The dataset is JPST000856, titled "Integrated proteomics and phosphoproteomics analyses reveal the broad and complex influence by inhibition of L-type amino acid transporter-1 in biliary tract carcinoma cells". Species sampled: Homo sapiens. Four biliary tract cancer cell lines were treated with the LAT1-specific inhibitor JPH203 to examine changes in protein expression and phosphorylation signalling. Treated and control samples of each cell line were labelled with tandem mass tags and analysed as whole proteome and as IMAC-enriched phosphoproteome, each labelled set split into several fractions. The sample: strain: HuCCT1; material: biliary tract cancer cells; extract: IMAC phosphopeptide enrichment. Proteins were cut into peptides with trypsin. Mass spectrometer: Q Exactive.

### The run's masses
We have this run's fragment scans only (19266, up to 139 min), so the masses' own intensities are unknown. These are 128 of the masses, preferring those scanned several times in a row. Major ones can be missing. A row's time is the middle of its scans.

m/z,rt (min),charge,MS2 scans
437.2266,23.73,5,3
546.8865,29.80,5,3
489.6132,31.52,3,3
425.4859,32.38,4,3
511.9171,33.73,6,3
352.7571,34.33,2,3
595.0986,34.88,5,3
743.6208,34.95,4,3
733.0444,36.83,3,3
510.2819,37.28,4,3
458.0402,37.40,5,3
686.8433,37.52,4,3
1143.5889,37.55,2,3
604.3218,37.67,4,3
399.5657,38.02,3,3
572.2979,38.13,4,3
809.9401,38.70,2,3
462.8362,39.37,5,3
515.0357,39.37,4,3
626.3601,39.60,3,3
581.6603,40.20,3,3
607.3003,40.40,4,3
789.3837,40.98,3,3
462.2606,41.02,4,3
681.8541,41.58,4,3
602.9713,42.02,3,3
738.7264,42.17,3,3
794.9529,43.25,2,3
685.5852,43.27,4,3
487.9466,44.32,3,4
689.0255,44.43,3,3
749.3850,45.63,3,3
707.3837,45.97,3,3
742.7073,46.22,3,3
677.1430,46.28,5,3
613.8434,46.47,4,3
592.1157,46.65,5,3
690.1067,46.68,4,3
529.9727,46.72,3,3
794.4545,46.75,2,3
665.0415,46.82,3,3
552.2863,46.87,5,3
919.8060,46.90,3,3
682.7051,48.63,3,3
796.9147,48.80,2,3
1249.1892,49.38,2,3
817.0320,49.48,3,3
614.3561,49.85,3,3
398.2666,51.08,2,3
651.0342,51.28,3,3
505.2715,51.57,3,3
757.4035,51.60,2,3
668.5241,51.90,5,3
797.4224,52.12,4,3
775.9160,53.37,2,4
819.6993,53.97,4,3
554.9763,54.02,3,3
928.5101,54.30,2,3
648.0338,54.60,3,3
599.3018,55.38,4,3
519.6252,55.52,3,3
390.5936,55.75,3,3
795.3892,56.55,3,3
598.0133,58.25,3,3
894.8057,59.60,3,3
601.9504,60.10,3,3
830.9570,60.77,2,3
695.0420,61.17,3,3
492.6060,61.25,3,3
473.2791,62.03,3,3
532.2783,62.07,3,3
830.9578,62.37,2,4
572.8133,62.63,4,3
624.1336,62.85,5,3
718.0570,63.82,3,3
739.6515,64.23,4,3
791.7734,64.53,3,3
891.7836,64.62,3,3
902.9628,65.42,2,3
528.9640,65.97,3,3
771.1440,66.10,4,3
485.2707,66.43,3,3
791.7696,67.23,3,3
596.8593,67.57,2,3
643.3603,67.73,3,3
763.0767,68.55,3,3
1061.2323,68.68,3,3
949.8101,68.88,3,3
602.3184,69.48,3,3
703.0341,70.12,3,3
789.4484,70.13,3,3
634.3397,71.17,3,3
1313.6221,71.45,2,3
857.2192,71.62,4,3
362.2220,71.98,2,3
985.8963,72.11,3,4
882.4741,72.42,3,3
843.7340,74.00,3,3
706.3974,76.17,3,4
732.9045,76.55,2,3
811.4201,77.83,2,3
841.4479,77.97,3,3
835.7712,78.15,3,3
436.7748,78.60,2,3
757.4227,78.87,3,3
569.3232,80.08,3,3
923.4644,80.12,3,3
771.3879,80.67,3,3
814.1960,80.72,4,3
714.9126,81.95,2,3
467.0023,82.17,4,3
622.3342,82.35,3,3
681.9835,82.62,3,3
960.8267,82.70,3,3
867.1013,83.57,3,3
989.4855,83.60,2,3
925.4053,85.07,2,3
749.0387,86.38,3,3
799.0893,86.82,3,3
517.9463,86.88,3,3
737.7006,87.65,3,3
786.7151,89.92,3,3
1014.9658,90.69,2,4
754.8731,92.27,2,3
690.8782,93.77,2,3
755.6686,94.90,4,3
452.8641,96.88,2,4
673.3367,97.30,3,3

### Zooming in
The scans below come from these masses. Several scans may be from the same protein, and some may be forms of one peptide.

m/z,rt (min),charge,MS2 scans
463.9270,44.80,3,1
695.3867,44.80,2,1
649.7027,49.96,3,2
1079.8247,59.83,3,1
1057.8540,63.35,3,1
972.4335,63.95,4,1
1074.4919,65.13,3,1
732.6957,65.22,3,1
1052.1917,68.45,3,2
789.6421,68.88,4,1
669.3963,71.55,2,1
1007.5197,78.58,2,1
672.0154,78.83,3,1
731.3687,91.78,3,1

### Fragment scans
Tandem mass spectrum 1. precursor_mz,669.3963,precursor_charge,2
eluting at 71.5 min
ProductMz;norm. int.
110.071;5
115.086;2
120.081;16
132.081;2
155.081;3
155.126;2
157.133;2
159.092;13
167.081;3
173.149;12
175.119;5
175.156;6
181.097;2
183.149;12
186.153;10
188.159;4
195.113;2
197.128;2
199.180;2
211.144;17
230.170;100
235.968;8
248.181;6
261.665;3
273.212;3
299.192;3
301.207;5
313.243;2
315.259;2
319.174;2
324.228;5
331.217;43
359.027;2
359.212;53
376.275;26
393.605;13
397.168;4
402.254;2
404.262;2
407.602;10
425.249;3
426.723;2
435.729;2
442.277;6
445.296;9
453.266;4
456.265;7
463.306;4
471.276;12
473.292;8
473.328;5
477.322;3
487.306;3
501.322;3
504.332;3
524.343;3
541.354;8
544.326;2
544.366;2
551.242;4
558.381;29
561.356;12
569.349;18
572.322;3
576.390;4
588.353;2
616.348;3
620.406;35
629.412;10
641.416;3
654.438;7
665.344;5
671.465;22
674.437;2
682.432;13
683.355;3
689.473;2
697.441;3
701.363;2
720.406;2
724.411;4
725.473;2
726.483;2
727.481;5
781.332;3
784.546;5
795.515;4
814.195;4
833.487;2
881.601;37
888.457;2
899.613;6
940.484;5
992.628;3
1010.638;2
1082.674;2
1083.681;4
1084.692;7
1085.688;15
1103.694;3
Ranking:
1. (+229.16)-EPLIIS(+79.97)K(+229.16), fairly high
2. (+229.16)-EPLILS(+79.97)K(+229.16), very low
The I/L forms fit the peaks equally well.
Source protein: Protein Shroom3 (SHROOM3, Q8TF72) (or a close relative)
Identified fragments under the best match:
- tag ion, 230.17
- internal-PLI, 324.23
- a1, 331.22
- b1, 359.21
- y1, 376.28
- y2-H3PO4, 445.30
- b2, 456.27
- a3, 541.35
- y3-H3PO4, 558.38
- b3, 569.35
- prec-H3PO4++, 620.41
- a4, 654.44
- y4-H3PO4, 671.47
- b4, 682.43
- y5-H3PO4, 784.55
- b5, 795.52
- y6-H3PO4, 881.60

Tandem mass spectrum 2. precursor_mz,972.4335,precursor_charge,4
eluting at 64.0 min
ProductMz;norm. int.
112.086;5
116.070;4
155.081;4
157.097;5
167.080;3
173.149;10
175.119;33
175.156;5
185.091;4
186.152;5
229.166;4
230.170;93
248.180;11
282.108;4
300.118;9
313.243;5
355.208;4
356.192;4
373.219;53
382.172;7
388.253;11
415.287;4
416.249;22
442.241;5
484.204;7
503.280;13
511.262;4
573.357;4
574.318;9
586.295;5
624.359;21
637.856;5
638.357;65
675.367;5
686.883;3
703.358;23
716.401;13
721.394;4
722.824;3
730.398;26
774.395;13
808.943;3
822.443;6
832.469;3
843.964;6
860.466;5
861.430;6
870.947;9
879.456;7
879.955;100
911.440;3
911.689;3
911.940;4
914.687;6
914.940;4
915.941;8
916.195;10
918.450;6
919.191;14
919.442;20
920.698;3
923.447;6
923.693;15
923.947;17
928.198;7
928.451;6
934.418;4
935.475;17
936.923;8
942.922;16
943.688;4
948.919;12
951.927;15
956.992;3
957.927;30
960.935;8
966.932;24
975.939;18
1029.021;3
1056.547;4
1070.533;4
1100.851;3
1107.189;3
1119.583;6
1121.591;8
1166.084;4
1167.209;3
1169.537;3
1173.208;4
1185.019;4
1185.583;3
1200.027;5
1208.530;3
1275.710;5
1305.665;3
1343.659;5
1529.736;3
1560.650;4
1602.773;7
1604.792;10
Ranking:
1. (+229.16)-WSAEASGK(+229.16)PSPSDPGSGTATMMNSSS(+79.97)RGSS(+79.97)PTR, very low
2. (+229.16)-WSAEASGK(+229.16)PS(+79.97)PSDPGSGTATMMNSSSRGSS(+79.97)PTR, very low
3. (+229.16)-WSAEASGK(+229.16)PSPSDPGSGTATMMNSS(+79.97)SRGSS(+79.97)PTR, very low
4. (+229.16)-WSAEASGK(+229.16)PSPSDPGSGTATMMNS(+79.97)SSRGSS(+79.97)PTR, very low
Localization is not certain.
Source protein: Transport and Golgi organization protein 1 homolog (MIA3, Q5JRA6), if the peptide is right
Identified fragments under the best match:
- Imm-R-NH3, 112.09
- internal-PG, 155.08
- internal-PS-CO, 157.10
- internal-PS-H2O, 167.08
- y1, 175.12
- internal-PS, 185.09
- tag ion, 230.17
- internal-PSD-H2O, 282.11
- internal-PSD, 300.12
- y3-H2O, 355.21
- y3-NH3, 356.19
- y3, 373.22
- a1, 388.25
- internal-GK(+229.16), 415.29
- b1, 416.25
- y4-H3PO4, 442.24
- internal-PSPSD, 484.20
- b2, 503.28
- internal-ASGK(+229.16), 573.36
- b3, 574.32
- y6-H3PO4, 586.30
- b8++, 638.36
- a4, 675.37
- b9++, 686.88
- b4, 703.36
- b10-H2O++, 721.39
- b10++, 730.40
- b5, 774.40
- b12++, 822.44
- b6, 861.43
- b13-H2O++, 870.95
- b13++, 879.96
- b7, 918.45
- b15++, 956.99
- b17++, 1029.02
- b18-H2O++, 1070.53
- b8, 1275.71

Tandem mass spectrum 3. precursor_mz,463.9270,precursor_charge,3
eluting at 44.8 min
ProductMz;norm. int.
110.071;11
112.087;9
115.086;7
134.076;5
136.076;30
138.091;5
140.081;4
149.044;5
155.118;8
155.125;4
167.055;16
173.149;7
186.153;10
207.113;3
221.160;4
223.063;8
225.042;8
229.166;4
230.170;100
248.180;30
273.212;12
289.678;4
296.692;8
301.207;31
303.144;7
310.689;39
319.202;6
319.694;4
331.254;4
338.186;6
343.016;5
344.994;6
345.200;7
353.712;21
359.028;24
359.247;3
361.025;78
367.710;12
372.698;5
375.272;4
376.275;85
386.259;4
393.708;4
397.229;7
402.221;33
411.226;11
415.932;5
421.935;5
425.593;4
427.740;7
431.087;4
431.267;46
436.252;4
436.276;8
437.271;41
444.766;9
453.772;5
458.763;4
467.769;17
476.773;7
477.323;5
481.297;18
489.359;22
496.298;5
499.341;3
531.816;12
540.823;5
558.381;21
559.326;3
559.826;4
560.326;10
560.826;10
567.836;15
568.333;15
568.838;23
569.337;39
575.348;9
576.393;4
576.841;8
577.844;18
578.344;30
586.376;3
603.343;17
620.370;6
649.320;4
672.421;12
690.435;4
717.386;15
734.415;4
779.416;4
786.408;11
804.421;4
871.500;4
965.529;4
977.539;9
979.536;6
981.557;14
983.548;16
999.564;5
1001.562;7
Ranking:
1. (+229.16)-AYRNS(+79.97)IK(+229.16), high
Source protein: Protein Shroom3 (SHROOM3, Q8TF72)
Identified fragments:
- Imm-R-NH3, 112.09
- Imm-Y, 136.08
- tag ion, 230.17
- a1, 273.21
- b1, 301.21
- b3++, 310.69
- y1-NH3, 359.25
- b4++, 367.71
- y1, 376.28
- b5-H3PO4++, 402.22
- prec-H3PO4+++, 431.27
- a2, 436.28
- b6-H3PO4++, 458.76
- y2, 489.36
- y6-H3PO4++, 496.30
- y3-H3PO4, 558.38
- b3-NH3, 603.34
- b3, 620.37
- y4-H3PO4, 672.42
- b4-NH3, 717.39
- b4, 734.42

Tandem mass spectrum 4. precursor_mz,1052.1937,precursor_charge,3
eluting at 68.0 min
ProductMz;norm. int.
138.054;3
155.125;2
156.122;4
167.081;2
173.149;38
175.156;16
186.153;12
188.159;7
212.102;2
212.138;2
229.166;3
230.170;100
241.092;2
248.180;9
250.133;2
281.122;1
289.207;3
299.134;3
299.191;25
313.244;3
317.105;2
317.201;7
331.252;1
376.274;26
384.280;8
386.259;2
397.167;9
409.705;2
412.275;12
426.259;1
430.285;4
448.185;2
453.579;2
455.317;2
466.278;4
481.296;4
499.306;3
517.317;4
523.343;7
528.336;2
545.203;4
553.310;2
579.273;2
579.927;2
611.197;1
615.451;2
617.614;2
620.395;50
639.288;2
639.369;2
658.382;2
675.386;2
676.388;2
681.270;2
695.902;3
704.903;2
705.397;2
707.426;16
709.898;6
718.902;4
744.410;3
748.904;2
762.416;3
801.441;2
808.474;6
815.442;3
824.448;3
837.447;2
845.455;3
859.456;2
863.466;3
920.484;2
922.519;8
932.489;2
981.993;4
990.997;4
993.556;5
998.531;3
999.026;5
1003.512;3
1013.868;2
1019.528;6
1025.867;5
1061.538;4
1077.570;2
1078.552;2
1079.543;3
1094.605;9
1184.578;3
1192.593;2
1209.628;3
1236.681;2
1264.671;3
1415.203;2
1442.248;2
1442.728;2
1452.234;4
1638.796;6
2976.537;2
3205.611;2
Ranking:
1. (+229.16)-SISGTSTS(+79.97)EK(+229.16)PNSMDTANTSPFK(+229.16), fairly high
Source protein: Isoform 2 of Ras GTPase-activating protein nGAP (RASAL2, Q9UJF2-2) (or a close relative)
Identified fragments:
- tag ion, 230.17
- internal-PNS-H2O, 281.12
- a1, 289.21
- internal-PNS, 299.13
- b1, 317.20
- y1, 376.27
- b2-H2O, 412.28
- b2, 430.29
- b3-H2O, 499.31
- b3, 517.32
- y2, 523.34
- internal-PNSMD, 545.20
- y3, 620.40
- b5, 675.39
- y4, 707.43
- b10-H3PO4++, 709.90
- b6-H2O, 744.41
- b6, 762.42
- y5, 808.47
- b12-H3PO4++, 815.44
- b7-H2O, 845.46
- b7, 863.47
- y6, 922.52
- b8-H3PO4, 932.49
- b15-H3PO4++, 981.99
- y7, 993.56
- y14++, 998.53
- y14++ isotope, 999.03
- prec-H3PO4+++, 1019.53
- b9-H3PO4, 1061.54
- y8-NH3, 1077.57
- y8, 1094.61
- y9-NH3, 1192.59
- y9, 1209.63
- y13, 1638.80

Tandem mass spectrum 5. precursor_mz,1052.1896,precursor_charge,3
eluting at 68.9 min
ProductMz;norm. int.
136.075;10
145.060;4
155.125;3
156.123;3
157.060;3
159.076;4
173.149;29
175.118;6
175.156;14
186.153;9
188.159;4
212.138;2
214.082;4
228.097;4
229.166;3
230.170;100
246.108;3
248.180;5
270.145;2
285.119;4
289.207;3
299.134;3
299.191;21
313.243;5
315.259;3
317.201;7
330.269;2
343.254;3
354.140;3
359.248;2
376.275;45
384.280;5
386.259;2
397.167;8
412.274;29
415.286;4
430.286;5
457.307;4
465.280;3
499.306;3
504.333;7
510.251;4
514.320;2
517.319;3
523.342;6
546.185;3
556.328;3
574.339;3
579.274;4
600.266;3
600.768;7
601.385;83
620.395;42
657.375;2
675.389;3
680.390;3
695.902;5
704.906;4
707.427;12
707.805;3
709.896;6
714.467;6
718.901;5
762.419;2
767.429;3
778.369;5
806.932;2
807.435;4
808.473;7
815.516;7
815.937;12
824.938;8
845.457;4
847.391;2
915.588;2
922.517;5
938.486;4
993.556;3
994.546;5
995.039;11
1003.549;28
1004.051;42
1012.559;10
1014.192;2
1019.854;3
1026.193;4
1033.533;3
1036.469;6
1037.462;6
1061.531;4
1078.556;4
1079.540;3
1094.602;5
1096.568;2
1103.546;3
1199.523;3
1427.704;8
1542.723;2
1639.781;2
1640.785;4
Same precursor as scan 4. A modification may sit on another residue here, which would move the fragments between the two sites. The peaks in common include scan 4's y1, y2, y3, y4, y5, y6, y7 and y8.
Ranking:
1. (+229.16)-SISGTSTSEK(+229.16)PNS(+79.97)MDTANTSPFK(+229.16), medium
2. (+229.16)-SISGTST(+79.97)SEK(+229.16)PNSMDTANTSPFK(+229.16), very low
3. (+229.16)-SISGTSTS(+79.97)EK(+229.16)PNSMDTANTSPFK(+229.16), very low
Localization is not certain.
Source protein: Isoform 2 of Ras GTPase-activating protein nGAP (RASAL2, Q9UJF2-2) (or a close relative)
Identified fragments under the best match:
- internal-SGT-H2O, 228.10
- tag ion, 230.17
- internal-SGT, 246.11
- a1, 289.21
- b1, 317.20
- y1-NH3, 359.25
- y1, 376.28
- b2-H2O, 412.27
- b2, 430.29
- b3-H2O, 499.31
- b3, 517.32
- y2, 523.34
- b4-H2O, 556.33
- b4, 574.34
- y3, 620.40
- b5-H2O, 657.38
- b5, 675.39
- y4, 707.43
- b10-H2O++, 709.90
- b10++, 718.90
- b6, 762.42
- b11++, 767.43
- y5, 808.47
- b12-NH3++, 815.94
- b7-H2O, 845.46
- y6, 922.52
- y7, 993.56
- b9-H2O, 1061.53
- b9, 1079.54
- y8, 1094.60

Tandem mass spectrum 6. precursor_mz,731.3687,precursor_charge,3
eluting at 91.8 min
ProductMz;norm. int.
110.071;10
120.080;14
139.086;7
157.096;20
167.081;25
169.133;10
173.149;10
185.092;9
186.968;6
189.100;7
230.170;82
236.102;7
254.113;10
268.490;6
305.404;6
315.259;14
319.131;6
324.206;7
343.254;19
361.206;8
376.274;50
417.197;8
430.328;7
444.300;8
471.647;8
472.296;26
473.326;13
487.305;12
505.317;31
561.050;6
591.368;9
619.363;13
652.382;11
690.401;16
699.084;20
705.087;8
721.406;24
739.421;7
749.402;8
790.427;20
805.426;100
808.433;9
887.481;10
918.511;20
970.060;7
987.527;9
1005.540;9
Ranking:
1. (+229.16)-IEFADLSPSPSS(+79.97)FEK(+229.16), low
2. (+229.16)-IEFADLSPSPS(+79.97)SFEK(+229.16), very low
3. (+229.16)-IEFADLSPS(+79.97)PSSFEK(+229.16), very low
Localization is not certain.
Source protein: FYVE, RhoGEF and PH domain-containing protein 6 (FGD6, Q6ZV73)
Identified fragments under the best match:
- Imm-F, 120.08
- internal-SP-CO, 157.10
- internal-SP-H2O, 167.08
- internal-SP, 185.09
- tag ion, 230.17
- a1, 315.26
- b1, 343.25
- y4-H3PO4++, 361.21
- y1, 376.27
- a2, 444.30
- b2, 472.30
- y2-H2O, 487.31
- y2, 505.32
- a3, 591.37
- b3, 619.36
- y3, 652.38
- b4, 690.40
- y4-H3PO4, 721.41
- b5, 805.43
- y5-H3PO4, 808.43
- b6, 918.51
- b7-H2O, 987.53
- b7, 1005.54

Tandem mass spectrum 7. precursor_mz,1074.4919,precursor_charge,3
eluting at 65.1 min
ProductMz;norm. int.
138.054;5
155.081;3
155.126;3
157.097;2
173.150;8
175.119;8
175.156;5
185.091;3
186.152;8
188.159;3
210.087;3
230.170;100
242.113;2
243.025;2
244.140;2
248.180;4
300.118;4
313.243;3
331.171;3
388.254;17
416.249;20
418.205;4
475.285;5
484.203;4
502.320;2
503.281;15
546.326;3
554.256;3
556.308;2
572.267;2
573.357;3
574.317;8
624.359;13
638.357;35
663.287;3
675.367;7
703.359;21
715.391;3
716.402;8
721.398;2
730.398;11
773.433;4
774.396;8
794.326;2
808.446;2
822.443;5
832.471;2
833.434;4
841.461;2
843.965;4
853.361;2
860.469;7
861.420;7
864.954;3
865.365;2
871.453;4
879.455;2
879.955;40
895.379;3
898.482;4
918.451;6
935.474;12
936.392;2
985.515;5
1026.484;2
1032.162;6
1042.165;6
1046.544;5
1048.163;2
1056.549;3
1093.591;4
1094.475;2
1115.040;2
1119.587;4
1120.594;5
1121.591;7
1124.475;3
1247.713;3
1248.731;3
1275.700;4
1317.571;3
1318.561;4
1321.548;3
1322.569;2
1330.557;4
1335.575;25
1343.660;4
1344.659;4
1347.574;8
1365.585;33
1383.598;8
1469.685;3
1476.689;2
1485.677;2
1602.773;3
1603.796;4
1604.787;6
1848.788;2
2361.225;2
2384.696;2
Ranking:
1. (+229.16)-WSAEASGK(+229.16)PSPSDPGSGTATMMNSSS(+79.97)R, medium
2. (+229.16)-WSAEASGK(+229.16)PSPSDPGSGTATMMNSS(+79.97)SR, very low
3. (+229.16)-WSAEASGK(+229.16)PSPSDPGSGTATMMNS(+79.97)SSR, very low
Localization is not certain.
Source protein: Transport and Golgi organization protein 1 homolog (MIA3, Q5JRA6)
Identified fragments under the best match:
- internal-PG, 155.08
- internal-PS-CO, 157.10
- y1, 175.12
- internal-PS, 185.09
- tag ion, 230.17
- internal-PGS, 242.11
- y2-H3PO4, 244.14
- internal-PSD, 300.12
- y3-H3PO4, 331.17
- a1, 388.25
- b1, 416.25
- y4-H3PO4, 418.21
- a2, 475.29
- internal-PSPSD, 484.20
- internal-SGK(+229.16), 502.32
- b2, 503.28
- a3, 546.33
- b3-H2O, 556.31
- internal-ASGK(+229.16), 573.36
- b3, 574.32
- b8++, 638.36
- y6-H3PO4, 663.29
- a4, 675.37
- b4, 703.36
- b10-H2O++, 721.40
- b10++, 730.40
- b5, 774.40
- y7-H3PO4, 794.33
- b12++, 822.44
- a6, 833.43
- b6, 861.42
- b13++, 879.96
- y8-H3PO4, 895.38
- b7, 918.45
- y11-H3PO4, 1124.48
- a8, 1247.71
- b8, 1275.70
- y14-H3PO4, 1365.59
- y19-H3PO4, 1848.79

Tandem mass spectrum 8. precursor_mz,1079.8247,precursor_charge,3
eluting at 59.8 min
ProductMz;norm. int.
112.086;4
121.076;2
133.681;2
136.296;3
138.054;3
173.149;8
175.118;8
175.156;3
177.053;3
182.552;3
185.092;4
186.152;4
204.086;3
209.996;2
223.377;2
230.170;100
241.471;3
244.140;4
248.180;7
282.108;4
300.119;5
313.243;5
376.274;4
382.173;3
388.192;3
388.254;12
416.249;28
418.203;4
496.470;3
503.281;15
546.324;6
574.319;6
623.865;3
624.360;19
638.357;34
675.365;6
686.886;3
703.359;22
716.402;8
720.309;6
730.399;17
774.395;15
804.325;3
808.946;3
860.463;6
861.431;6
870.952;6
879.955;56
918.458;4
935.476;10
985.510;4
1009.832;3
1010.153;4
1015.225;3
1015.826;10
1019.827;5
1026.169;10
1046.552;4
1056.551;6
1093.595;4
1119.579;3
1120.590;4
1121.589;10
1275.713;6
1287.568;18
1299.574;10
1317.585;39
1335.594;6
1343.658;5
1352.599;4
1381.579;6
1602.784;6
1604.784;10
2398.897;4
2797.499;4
Ranking:
1. (+229.16)-WSAEASGK(+229.16)PSPSDPGSGTATM(+15.99)MNSSS(+79.97)R, medium
2. (+229.16)-WSAEASGK(+229.16)PSPSDPGSGTATM(+15.99)MNS(+79.97)SSR, very low
3. (+229.16)-WSAEASGK(+229.16)PSPSDPGSGTATM(+15.99)MNSS(+79.97)SR, very low
Localization is not certain.
Source protein: Transport and Golgi organization protein 1 homolog (MIA3, Q5JRA6)
Identified fragments under the best match:
- Imm-R-NH3, 112.09
- y1, 175.12
- tag ion, 230.17
- y2-H3PO4, 244.14
- internal-PSD-H2O, 282.11
- internal-PSD, 300.12
- a1, 388.25
- b1, 416.25
- y4-H3PO4, 418.20
- b2, 503.28
- a3, 546.32
- b3, 574.32
- b8++, 638.36
- a4, 675.37
- b9++, 686.89
- b4, 703.36
- b10++, 730.40
- b5, 774.40
- b6, 861.43
- b13-H2O++, 870.95
- b13++, 879.96
- b7, 918.46
- b8, 1275.71
- y14-H3PO4, 1381.58

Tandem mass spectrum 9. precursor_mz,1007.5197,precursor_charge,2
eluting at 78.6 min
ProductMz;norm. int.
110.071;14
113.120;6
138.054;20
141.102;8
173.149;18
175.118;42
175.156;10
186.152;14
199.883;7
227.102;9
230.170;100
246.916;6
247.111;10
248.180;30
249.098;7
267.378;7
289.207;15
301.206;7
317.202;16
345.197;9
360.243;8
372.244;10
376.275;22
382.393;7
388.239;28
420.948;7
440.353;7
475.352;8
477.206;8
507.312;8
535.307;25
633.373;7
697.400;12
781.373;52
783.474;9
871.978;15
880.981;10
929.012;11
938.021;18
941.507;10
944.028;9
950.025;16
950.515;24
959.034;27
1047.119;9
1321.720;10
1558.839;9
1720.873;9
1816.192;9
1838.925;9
Ranking:
1. (+229.16)-SAFSSLQNIPES(+79.97)LRR, fairly high
Source protein: Protein Shroom3 (SHROOM3, Q8TF72)
Identified fragments:
- y1, 175.12
- tag ion, 230.17
- a1, 289.21
- b1, 317.20
- a2, 360.24
- b2, 388.24
- a3, 507.31
- b3, 535.31
- b7, 950.52

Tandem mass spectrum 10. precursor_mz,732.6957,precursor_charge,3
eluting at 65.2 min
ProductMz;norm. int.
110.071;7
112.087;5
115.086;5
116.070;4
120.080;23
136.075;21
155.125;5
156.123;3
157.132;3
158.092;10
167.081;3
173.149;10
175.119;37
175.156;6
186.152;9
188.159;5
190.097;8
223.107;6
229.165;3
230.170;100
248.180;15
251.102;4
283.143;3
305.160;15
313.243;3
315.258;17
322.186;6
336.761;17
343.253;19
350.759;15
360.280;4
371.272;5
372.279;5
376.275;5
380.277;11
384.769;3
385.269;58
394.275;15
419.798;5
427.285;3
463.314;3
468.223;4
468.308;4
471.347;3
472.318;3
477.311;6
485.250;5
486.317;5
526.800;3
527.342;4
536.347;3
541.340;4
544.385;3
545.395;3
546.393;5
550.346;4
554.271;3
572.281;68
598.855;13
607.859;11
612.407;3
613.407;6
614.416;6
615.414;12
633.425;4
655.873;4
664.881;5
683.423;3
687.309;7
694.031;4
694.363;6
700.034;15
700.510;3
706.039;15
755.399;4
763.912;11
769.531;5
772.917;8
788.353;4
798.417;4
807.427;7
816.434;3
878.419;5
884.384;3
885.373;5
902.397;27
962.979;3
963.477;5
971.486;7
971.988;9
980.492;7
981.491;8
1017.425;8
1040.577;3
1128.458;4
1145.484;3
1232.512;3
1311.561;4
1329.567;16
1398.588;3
Ranking:
1. (+229.16)-LK(+229.16)S(+79.97)PSQDNTDSYFR, high
Source protein: Isoform 2 of Ras GTPase-activating protein nGAP (RASAL2, Q9UJF2-2) (or a close relative)
Identified fragments:
- Imm-R-NH3, 112.09
- Imm-F, 120.08
- Imm-Y, 136.08
- y1-NH3, 158.09
- y1, 175.12
- internal-SY-CO, 223.11
- tag ion, 230.17
- internal-SY, 251.10
- y2-NH3, 305.16
- a1, 315.26
- y2, 322.19
- b1, 343.25
- b2++, 350.76
- b3-H3PO4++, 385.27
- y3-NH3, 468.22
- b5-H3PO4++, 477.31
- y3, 485.25
- b6-H3PO4++, 541.34
- y4-H2O, 554.27
- y4, 572.28
- b7-H3PO4++, 598.86
- b8-H3PO4++, 655.87
- y5, 687.31
- prec-H3PO4+++, 700.03
- b2, 700.51
- b10-H3PO4++, 763.91
- b3-H3PO4, 769.53
- y6, 788.35
- b11-H3PO4++, 807.43
- y13-H3PO4++, 878.42
- y7-H2O, 884.38
- y7-NH3, 885.37
- y7, 902.40
- y8, 1017.43
- y9-NH3, 1128.46
- y9, 1145.48
- y10, 1232.51
- y11-H2O, 1311.56
- y11, 1329.57
- y12-H3PO4, 1398.59

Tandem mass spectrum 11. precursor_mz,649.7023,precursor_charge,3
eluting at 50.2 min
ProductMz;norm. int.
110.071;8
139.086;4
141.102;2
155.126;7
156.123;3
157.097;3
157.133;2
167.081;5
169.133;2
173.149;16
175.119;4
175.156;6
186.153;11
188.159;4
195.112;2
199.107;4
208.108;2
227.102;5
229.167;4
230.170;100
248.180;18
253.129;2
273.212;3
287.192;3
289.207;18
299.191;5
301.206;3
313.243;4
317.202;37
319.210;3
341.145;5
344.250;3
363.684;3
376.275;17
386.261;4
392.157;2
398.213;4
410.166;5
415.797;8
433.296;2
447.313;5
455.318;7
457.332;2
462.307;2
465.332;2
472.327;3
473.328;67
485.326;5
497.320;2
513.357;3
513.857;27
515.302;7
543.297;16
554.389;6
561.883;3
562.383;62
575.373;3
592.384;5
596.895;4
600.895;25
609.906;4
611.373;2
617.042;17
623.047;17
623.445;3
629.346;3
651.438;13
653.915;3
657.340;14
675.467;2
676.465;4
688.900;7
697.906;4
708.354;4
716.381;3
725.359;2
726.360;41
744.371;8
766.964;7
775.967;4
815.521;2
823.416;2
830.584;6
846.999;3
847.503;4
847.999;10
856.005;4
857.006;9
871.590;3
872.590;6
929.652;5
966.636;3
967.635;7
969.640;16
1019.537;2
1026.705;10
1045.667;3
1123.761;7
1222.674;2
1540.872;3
Ranking:
1. (+229.16)-SPENS(+79.97)PPVK(+229.16)PK(+229.16), high
Source protein: Protein Shroom3 (SHROOM3, Q8TF72)
Identified fragments:
- internal-PP, 195.11
- internal-PE-CO, 199.11
- internal-PE, 227.10
- tag ion, 230.17
- a1, 289.21
- b1, 317.20
- internal-PEN, 341.15
- y1, 376.28
- a2, 386.26
- y3++, 415.80
- y2-H2O, 455.32
- internal-VK(+229.16), 457.33
- y4++, 465.33
- y2, 473.33
- y5++, 513.86
- a3, 515.30
- b3, 543.30
- internal-PVK(+229.16), 554.39
- y6++, 562.38
- y7-H3PO4++, 596.90
- prec-H3PO4+++, 617.04
- a4, 629.35
- internal-PPVK(+229.16), 651.44
- y8-H3PO4++, 653.92
- b4, 657.34
- b9-H3PO4++, 688.90
- b5-H3PO4, 726.36
- y10-H3PO4++, 766.96
- b6-H3PO4, 823.42
- y3, 830.58
- y4, 929.65
- b8-H3PO4, 1019.54
- y5, 1026.71
- y6, 1123.76

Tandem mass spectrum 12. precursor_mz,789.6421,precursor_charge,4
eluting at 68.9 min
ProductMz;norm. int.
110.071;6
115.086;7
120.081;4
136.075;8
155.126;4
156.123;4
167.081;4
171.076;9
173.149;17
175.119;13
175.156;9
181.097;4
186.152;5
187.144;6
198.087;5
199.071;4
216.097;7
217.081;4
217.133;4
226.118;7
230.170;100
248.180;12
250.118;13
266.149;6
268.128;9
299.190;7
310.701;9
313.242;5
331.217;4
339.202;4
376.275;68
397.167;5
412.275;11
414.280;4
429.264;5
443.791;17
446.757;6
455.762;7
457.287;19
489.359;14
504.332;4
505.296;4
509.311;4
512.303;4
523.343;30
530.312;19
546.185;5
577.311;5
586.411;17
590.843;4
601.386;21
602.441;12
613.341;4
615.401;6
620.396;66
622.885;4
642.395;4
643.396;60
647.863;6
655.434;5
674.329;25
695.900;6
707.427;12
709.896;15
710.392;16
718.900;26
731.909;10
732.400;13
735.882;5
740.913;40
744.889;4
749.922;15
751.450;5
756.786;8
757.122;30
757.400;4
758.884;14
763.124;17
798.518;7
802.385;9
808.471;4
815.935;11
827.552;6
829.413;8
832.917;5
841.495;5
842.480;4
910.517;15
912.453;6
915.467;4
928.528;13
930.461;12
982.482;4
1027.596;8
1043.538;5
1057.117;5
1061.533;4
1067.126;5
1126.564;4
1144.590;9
Ranking:
1. (+229.16)-S(+79.97)ISGTSTSEK(+229.16)PNSMDTANTSPFK(+229.16) with an M+1 precursor, medium
Source protein: Isoform 2 of Ras GTPase-activating protein nGAP (RASAL2, Q9UJF2-2) (or a close relative), if the peptide is right
Identified fragments:
- Imm-F, 120.08
- tag ion, 230.17
- y3++, 310.70
- y1, 376.28
- b1, 397.17
- b2-H3PO4, 412.28
- y2, 523.34
- y3, 620.40
- y4, 707.43
- b10-H3PO4++, 709.90
- b10-H3PO4++ isotope, 710.39
- b10++, 758.88
- y5, 808.47
- b9-H3PO4, 1061.53

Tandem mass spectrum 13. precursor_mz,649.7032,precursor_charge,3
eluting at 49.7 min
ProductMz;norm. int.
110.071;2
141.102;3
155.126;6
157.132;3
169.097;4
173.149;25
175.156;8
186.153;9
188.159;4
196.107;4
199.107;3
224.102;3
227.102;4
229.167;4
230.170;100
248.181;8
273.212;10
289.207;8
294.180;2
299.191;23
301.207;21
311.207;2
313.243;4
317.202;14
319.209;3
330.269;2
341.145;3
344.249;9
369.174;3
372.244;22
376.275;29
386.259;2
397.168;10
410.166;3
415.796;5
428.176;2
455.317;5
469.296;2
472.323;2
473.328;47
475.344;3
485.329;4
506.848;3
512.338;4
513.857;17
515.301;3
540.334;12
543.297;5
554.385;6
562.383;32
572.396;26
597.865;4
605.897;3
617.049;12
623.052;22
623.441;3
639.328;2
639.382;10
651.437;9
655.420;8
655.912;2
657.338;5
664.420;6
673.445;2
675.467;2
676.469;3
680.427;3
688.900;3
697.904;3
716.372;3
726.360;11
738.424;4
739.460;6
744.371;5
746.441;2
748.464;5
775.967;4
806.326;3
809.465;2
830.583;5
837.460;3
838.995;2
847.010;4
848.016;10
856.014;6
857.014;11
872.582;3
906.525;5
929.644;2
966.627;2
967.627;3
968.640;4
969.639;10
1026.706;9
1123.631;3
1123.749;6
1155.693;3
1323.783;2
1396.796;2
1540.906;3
Same precursor as scan 11. Recurring here: scan 11's y2, y3, y3++, y4, y5, y5++, y6 and y6++.
Ranking:
1. (+229.16)-SPENS(+79.97)PPVK(+229.16)PK(+229.16), fairly high
2. (+229.16)-S(+79.97)PENSPPVK(+229.16)PK(+229.16), very low
Localization is not certain.
Source protein: Protein Shroom3 (SHROOM3, Q8TF72)
Identified fragments under the best match:
- tag ion, 230.17
- a1, 289.21
- internal-PPV, 294.18
- b1, 317.20
- internal-PEN, 341.15
- y1, 376.28
- a2, 386.26
- y3++, 415.80
- y2-H2O, 455.32
- y2, 473.33
- y5++, 513.86
- a3, 515.30
- b3, 543.30
- internal-PVK(+229.16), 554.39
- y6++, 562.38
- b4-H2O, 639.33
- internal-PPVK(+229.16), 651.44
- b4, 657.34
- b9-H3PO4++, 688.90
- b5-H3PO4, 726.36
- b5-H2O, 806.33
- y3, 830.58
- y4, 929.64
- y5, 1026.71
- y6, 1123.75

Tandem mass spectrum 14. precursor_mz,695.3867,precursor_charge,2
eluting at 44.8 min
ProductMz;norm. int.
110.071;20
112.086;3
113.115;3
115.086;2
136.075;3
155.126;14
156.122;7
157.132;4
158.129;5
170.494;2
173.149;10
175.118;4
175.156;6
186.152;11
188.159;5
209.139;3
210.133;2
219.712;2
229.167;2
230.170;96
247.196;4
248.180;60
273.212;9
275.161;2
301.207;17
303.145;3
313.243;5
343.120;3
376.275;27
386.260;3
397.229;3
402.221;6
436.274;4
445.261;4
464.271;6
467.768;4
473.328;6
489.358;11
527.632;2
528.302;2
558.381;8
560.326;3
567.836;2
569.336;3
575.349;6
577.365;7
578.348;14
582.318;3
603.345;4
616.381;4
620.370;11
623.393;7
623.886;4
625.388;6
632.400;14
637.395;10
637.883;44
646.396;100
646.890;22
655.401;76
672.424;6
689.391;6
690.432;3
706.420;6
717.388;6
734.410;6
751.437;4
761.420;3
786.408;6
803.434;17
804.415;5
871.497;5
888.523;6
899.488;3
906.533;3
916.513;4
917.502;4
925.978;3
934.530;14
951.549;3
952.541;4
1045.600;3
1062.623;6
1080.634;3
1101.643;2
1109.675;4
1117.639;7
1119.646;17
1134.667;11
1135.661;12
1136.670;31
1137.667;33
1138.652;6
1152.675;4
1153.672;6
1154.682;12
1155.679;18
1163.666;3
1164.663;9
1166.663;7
Same neutral mass as scan 3, in a different charge state and at about the same time. The peaks in common include scan 3's b1, b3, b4, y1 and y2.
Ranking:
1. (+229.16)-AYRNS(+79.97)IK(+229.16), high
Source protein: Protein Shroom3 (SHROOM3, Q8TF72)
Identified fragments:
- Imm-R-NH3, 112.09
- Imm-Y, 136.08
- tag ion, 230.17
- a1, 273.21
- b1, 301.21
- y1, 376.28
- b5-H3PO4++, 402.22
- a2, 436.27
- b2, 464.27
- y2, 489.36
- y3-H3PO4, 558.38
- b3-NH3, 603.35
- b3, 620.37
- prec-H3PO4++, 646.40
- y4-H3PO4, 672.42
- a4, 706.42
- b4-NH3, 717.39
- b4, 734.41
- b5-H3PO4, 803.43
- b6-H3PO4, 916.51

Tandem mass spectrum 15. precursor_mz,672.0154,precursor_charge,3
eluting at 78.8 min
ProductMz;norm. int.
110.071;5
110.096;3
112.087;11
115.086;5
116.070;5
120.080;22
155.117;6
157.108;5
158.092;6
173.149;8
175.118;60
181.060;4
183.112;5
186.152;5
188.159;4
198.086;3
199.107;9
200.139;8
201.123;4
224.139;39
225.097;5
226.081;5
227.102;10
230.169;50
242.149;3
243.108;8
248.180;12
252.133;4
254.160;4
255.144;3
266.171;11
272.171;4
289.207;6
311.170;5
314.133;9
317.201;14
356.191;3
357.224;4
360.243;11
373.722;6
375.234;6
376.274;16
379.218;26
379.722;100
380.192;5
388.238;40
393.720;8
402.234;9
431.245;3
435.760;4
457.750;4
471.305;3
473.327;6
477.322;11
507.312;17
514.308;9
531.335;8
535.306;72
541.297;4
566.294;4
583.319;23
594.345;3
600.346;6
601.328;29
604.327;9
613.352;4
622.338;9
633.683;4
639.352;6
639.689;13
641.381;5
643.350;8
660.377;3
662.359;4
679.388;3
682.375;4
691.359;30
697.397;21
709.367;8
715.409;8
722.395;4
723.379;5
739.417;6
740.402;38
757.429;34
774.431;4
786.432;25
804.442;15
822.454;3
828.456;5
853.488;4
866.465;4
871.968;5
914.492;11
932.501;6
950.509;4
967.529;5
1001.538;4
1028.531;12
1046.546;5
The same neutral mass as scan 9, at another charge and at about the same time. A modification may sit on another residue here, which would move the fragments between the two sites. Shared peaks include scan 9's b1, b2, b3 and y1.
Ranking:
1. (+229.16)-SAFSS(+79.97)LQNIPESLRR, high
Source protein: Protein Shroom3 (SHROOM3, Q8TF72)
Identified fragments:
- Imm-R-NH3, 112.09
- Imm-F, 120.08
- y1-H2O, 157.11
- y1-NH3, 158.09
- y1, 175.12
- internal-SL-H2O, 183.11
- internal-PE-CO, 199.11
- internal-SL, 201.12
- internal-PE, 227.10
- tag ion, 230.17
- internal-LQ, 242.15
- internal-QN, 243.11
- y4++, 266.17
- a1, 289.21
- internal-PES, 314.13
- b1, 317.20
- internal-LQN, 356.19
- internal-SLR, 357.22
- a2, 360.24
- y6++, 379.22
- b2, 388.24
- y7++, 435.76
- a3, 507.31
- y4-NH3, 514.31
- y4, 531.34
- b3, 535.31
- internal-PESLR, 583.32
- a4, 594.35
- b4-H2O, 604.33
- y10++, 613.35
- b4, 622.34
- prec-H3PO4+++, 639.35
- prec-H3PO4+++ isotope, 639.69
- y5-NH3, 643.35
- y5, 660.38
- b5-H3PO4, 691.36
- y6-H2O, 739.42
- y6-NH3, 740.40
- y6, 757.43
- b6-H3PO4, 804.44
- y7-NH3, 853.49
- b7-H3PO4, 932.50
- y8-NH3, 967.53
- b8-H3PO4, 1046.55

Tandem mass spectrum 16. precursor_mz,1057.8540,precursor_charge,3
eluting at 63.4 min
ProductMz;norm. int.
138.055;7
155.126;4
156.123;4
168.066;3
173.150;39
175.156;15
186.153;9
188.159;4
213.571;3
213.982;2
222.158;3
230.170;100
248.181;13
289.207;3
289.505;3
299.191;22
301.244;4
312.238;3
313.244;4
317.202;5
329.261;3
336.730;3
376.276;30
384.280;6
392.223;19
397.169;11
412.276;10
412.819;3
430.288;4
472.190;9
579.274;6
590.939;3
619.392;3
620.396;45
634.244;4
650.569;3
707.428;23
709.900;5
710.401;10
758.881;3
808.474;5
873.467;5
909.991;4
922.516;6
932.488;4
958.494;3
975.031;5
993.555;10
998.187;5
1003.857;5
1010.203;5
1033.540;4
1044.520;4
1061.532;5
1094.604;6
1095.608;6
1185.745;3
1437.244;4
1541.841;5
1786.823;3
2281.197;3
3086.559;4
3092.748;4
Ranking:
1. (+229.16)-S(+79.97)ISGTSTSEK(+229.16)PNSM(+15.99)DTANTSPFK(+229.16) with an M+1 precursor, medium
2. (+229.16)-SIS(+79.97)GTSTSEK(+229.16)PNSM(+15.99)DTANTSPFK(+229.16) with an M+1 precursor, very low
3. (+229.16)-SISGTS(+79.97)TSEK(+229.16)PNSM(+15.99)DTANTSPFK(+229.16) with an M+1 precursor, very low
4. (+229.16)-SISGT(+79.97)STSEK(+229.16)PNSM(+15.99)DTANTSPFK(+229.16) with an M+1 precursor, very low
Localization is not certain.
Source protein: Isoform 2 of Ras GTPase-activating protein nGAP (RASAL2, Q9UJF2-2) (or a close relative)
Identified fragments under the best match:
- tag ion, 230.17
- y1, 376.28
- b1, 397.17
- b2-H3PO4, 412.28
- b3-H2O, 579.27
- y3, 620.40
- y4, 707.43
- b10-H3PO4++, 709.90
- b10-H3PO4++ isotope, 710.40
- b10++, 758.88
- y5, 808.47
- y6, 922.52
- b8-H3PO4, 932.49
- y7, 993.56
- b9-H3PO4, 1061.53
- y8, 1094.60
- y8 isotope, 1095.61

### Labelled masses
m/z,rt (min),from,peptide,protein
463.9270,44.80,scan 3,(+229.16)-AYRNS(+79.97)IK(+229.16),SHROOM3
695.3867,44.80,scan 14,(+229.16)-AYRNS(+79.97)IK(+229.16),SHROOM3
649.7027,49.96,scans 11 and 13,(+229.16)-SPENS(+79.97)PPVK(+229.16)PK(+229.16),SHROOM3
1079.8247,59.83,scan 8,(+229.16)-WSAEASGK(+229.16)PSPSDPGSGTATM(+15.99)MNSSS(+79.97)R (site uncertain),MIA3
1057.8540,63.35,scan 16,(+229.16)-S(+79.97)ISGTSTSEK(+229.16)PNSM(+15.99)DTANTSPFK(+229.16) with an M+1 precursor (site uncertain),RASAL2 (or a close relative)
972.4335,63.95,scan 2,(+229.16)-WSAEASGK(+229.16)PSPSDPGSGTATMMNSSS(+79.97)RGSS(+79.97)PTR (only a guess),"MIA3, if the peptide is right"
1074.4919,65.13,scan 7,(+229.16)-WSAEASGK(+229.16)PSPSDPGSGTATMMNSSS(+79.97)R (site uncertain),MIA3
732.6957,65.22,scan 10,(+229.16)-LK(+229.16)S(+79.97)PSQDNTDSYFR,RASAL2 (or a close relative)
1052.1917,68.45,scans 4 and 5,(+229.16)-SISGTSTS(+79.97)EK(+229.16)PNSMDTANTSPFK(+229.16),RASAL2 (or a close relative)
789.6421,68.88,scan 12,(+229.16)-S(+79.97)ISGTSTSEK(+229.16)PNSMDTANTSPFK(+229.16) with an M+1 precursor (uncertain),"RASAL2 (or a close relative), if the peptide is right"
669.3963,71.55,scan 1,(+229.16)-EPLIIS(+79.97)K(+229.16),SHROOM3 (or a close relative)
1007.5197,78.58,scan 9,(+229.16)-SAFSSLQNIPES(+79.97)LRR,SHROOM3
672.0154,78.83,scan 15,(+229.16)-SAFSS(+79.97)LQNIPESLRR,SHROOM3
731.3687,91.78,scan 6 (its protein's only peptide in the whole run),(+229.16)-IEFADLSPSPSS(+79.97)FEK(+229.16) (site uncertain),FGD6 (rests on one peptide)

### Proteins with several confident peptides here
- Scans 1, 3, 9, 11, 13, 14 and 15: 4 peptides of Protein Shroom3 (SHROOM3, Q8TF72). These scans cover residues 50-56, 439-449, 660-674 and 923-929 of its 1996 residues. 1 of the peptides could also come from a close relative.
- Scans 4, 5, 10 and 16: 2 peptides of Isoform 2 of Ras GTPase-activating protein nGAP (RASAL2, Q9UJF2-2). These scans cover residues 164-186 and 802-815 of its 1280 residues. Each could also come from a close relative. Scan 12 may belong here too.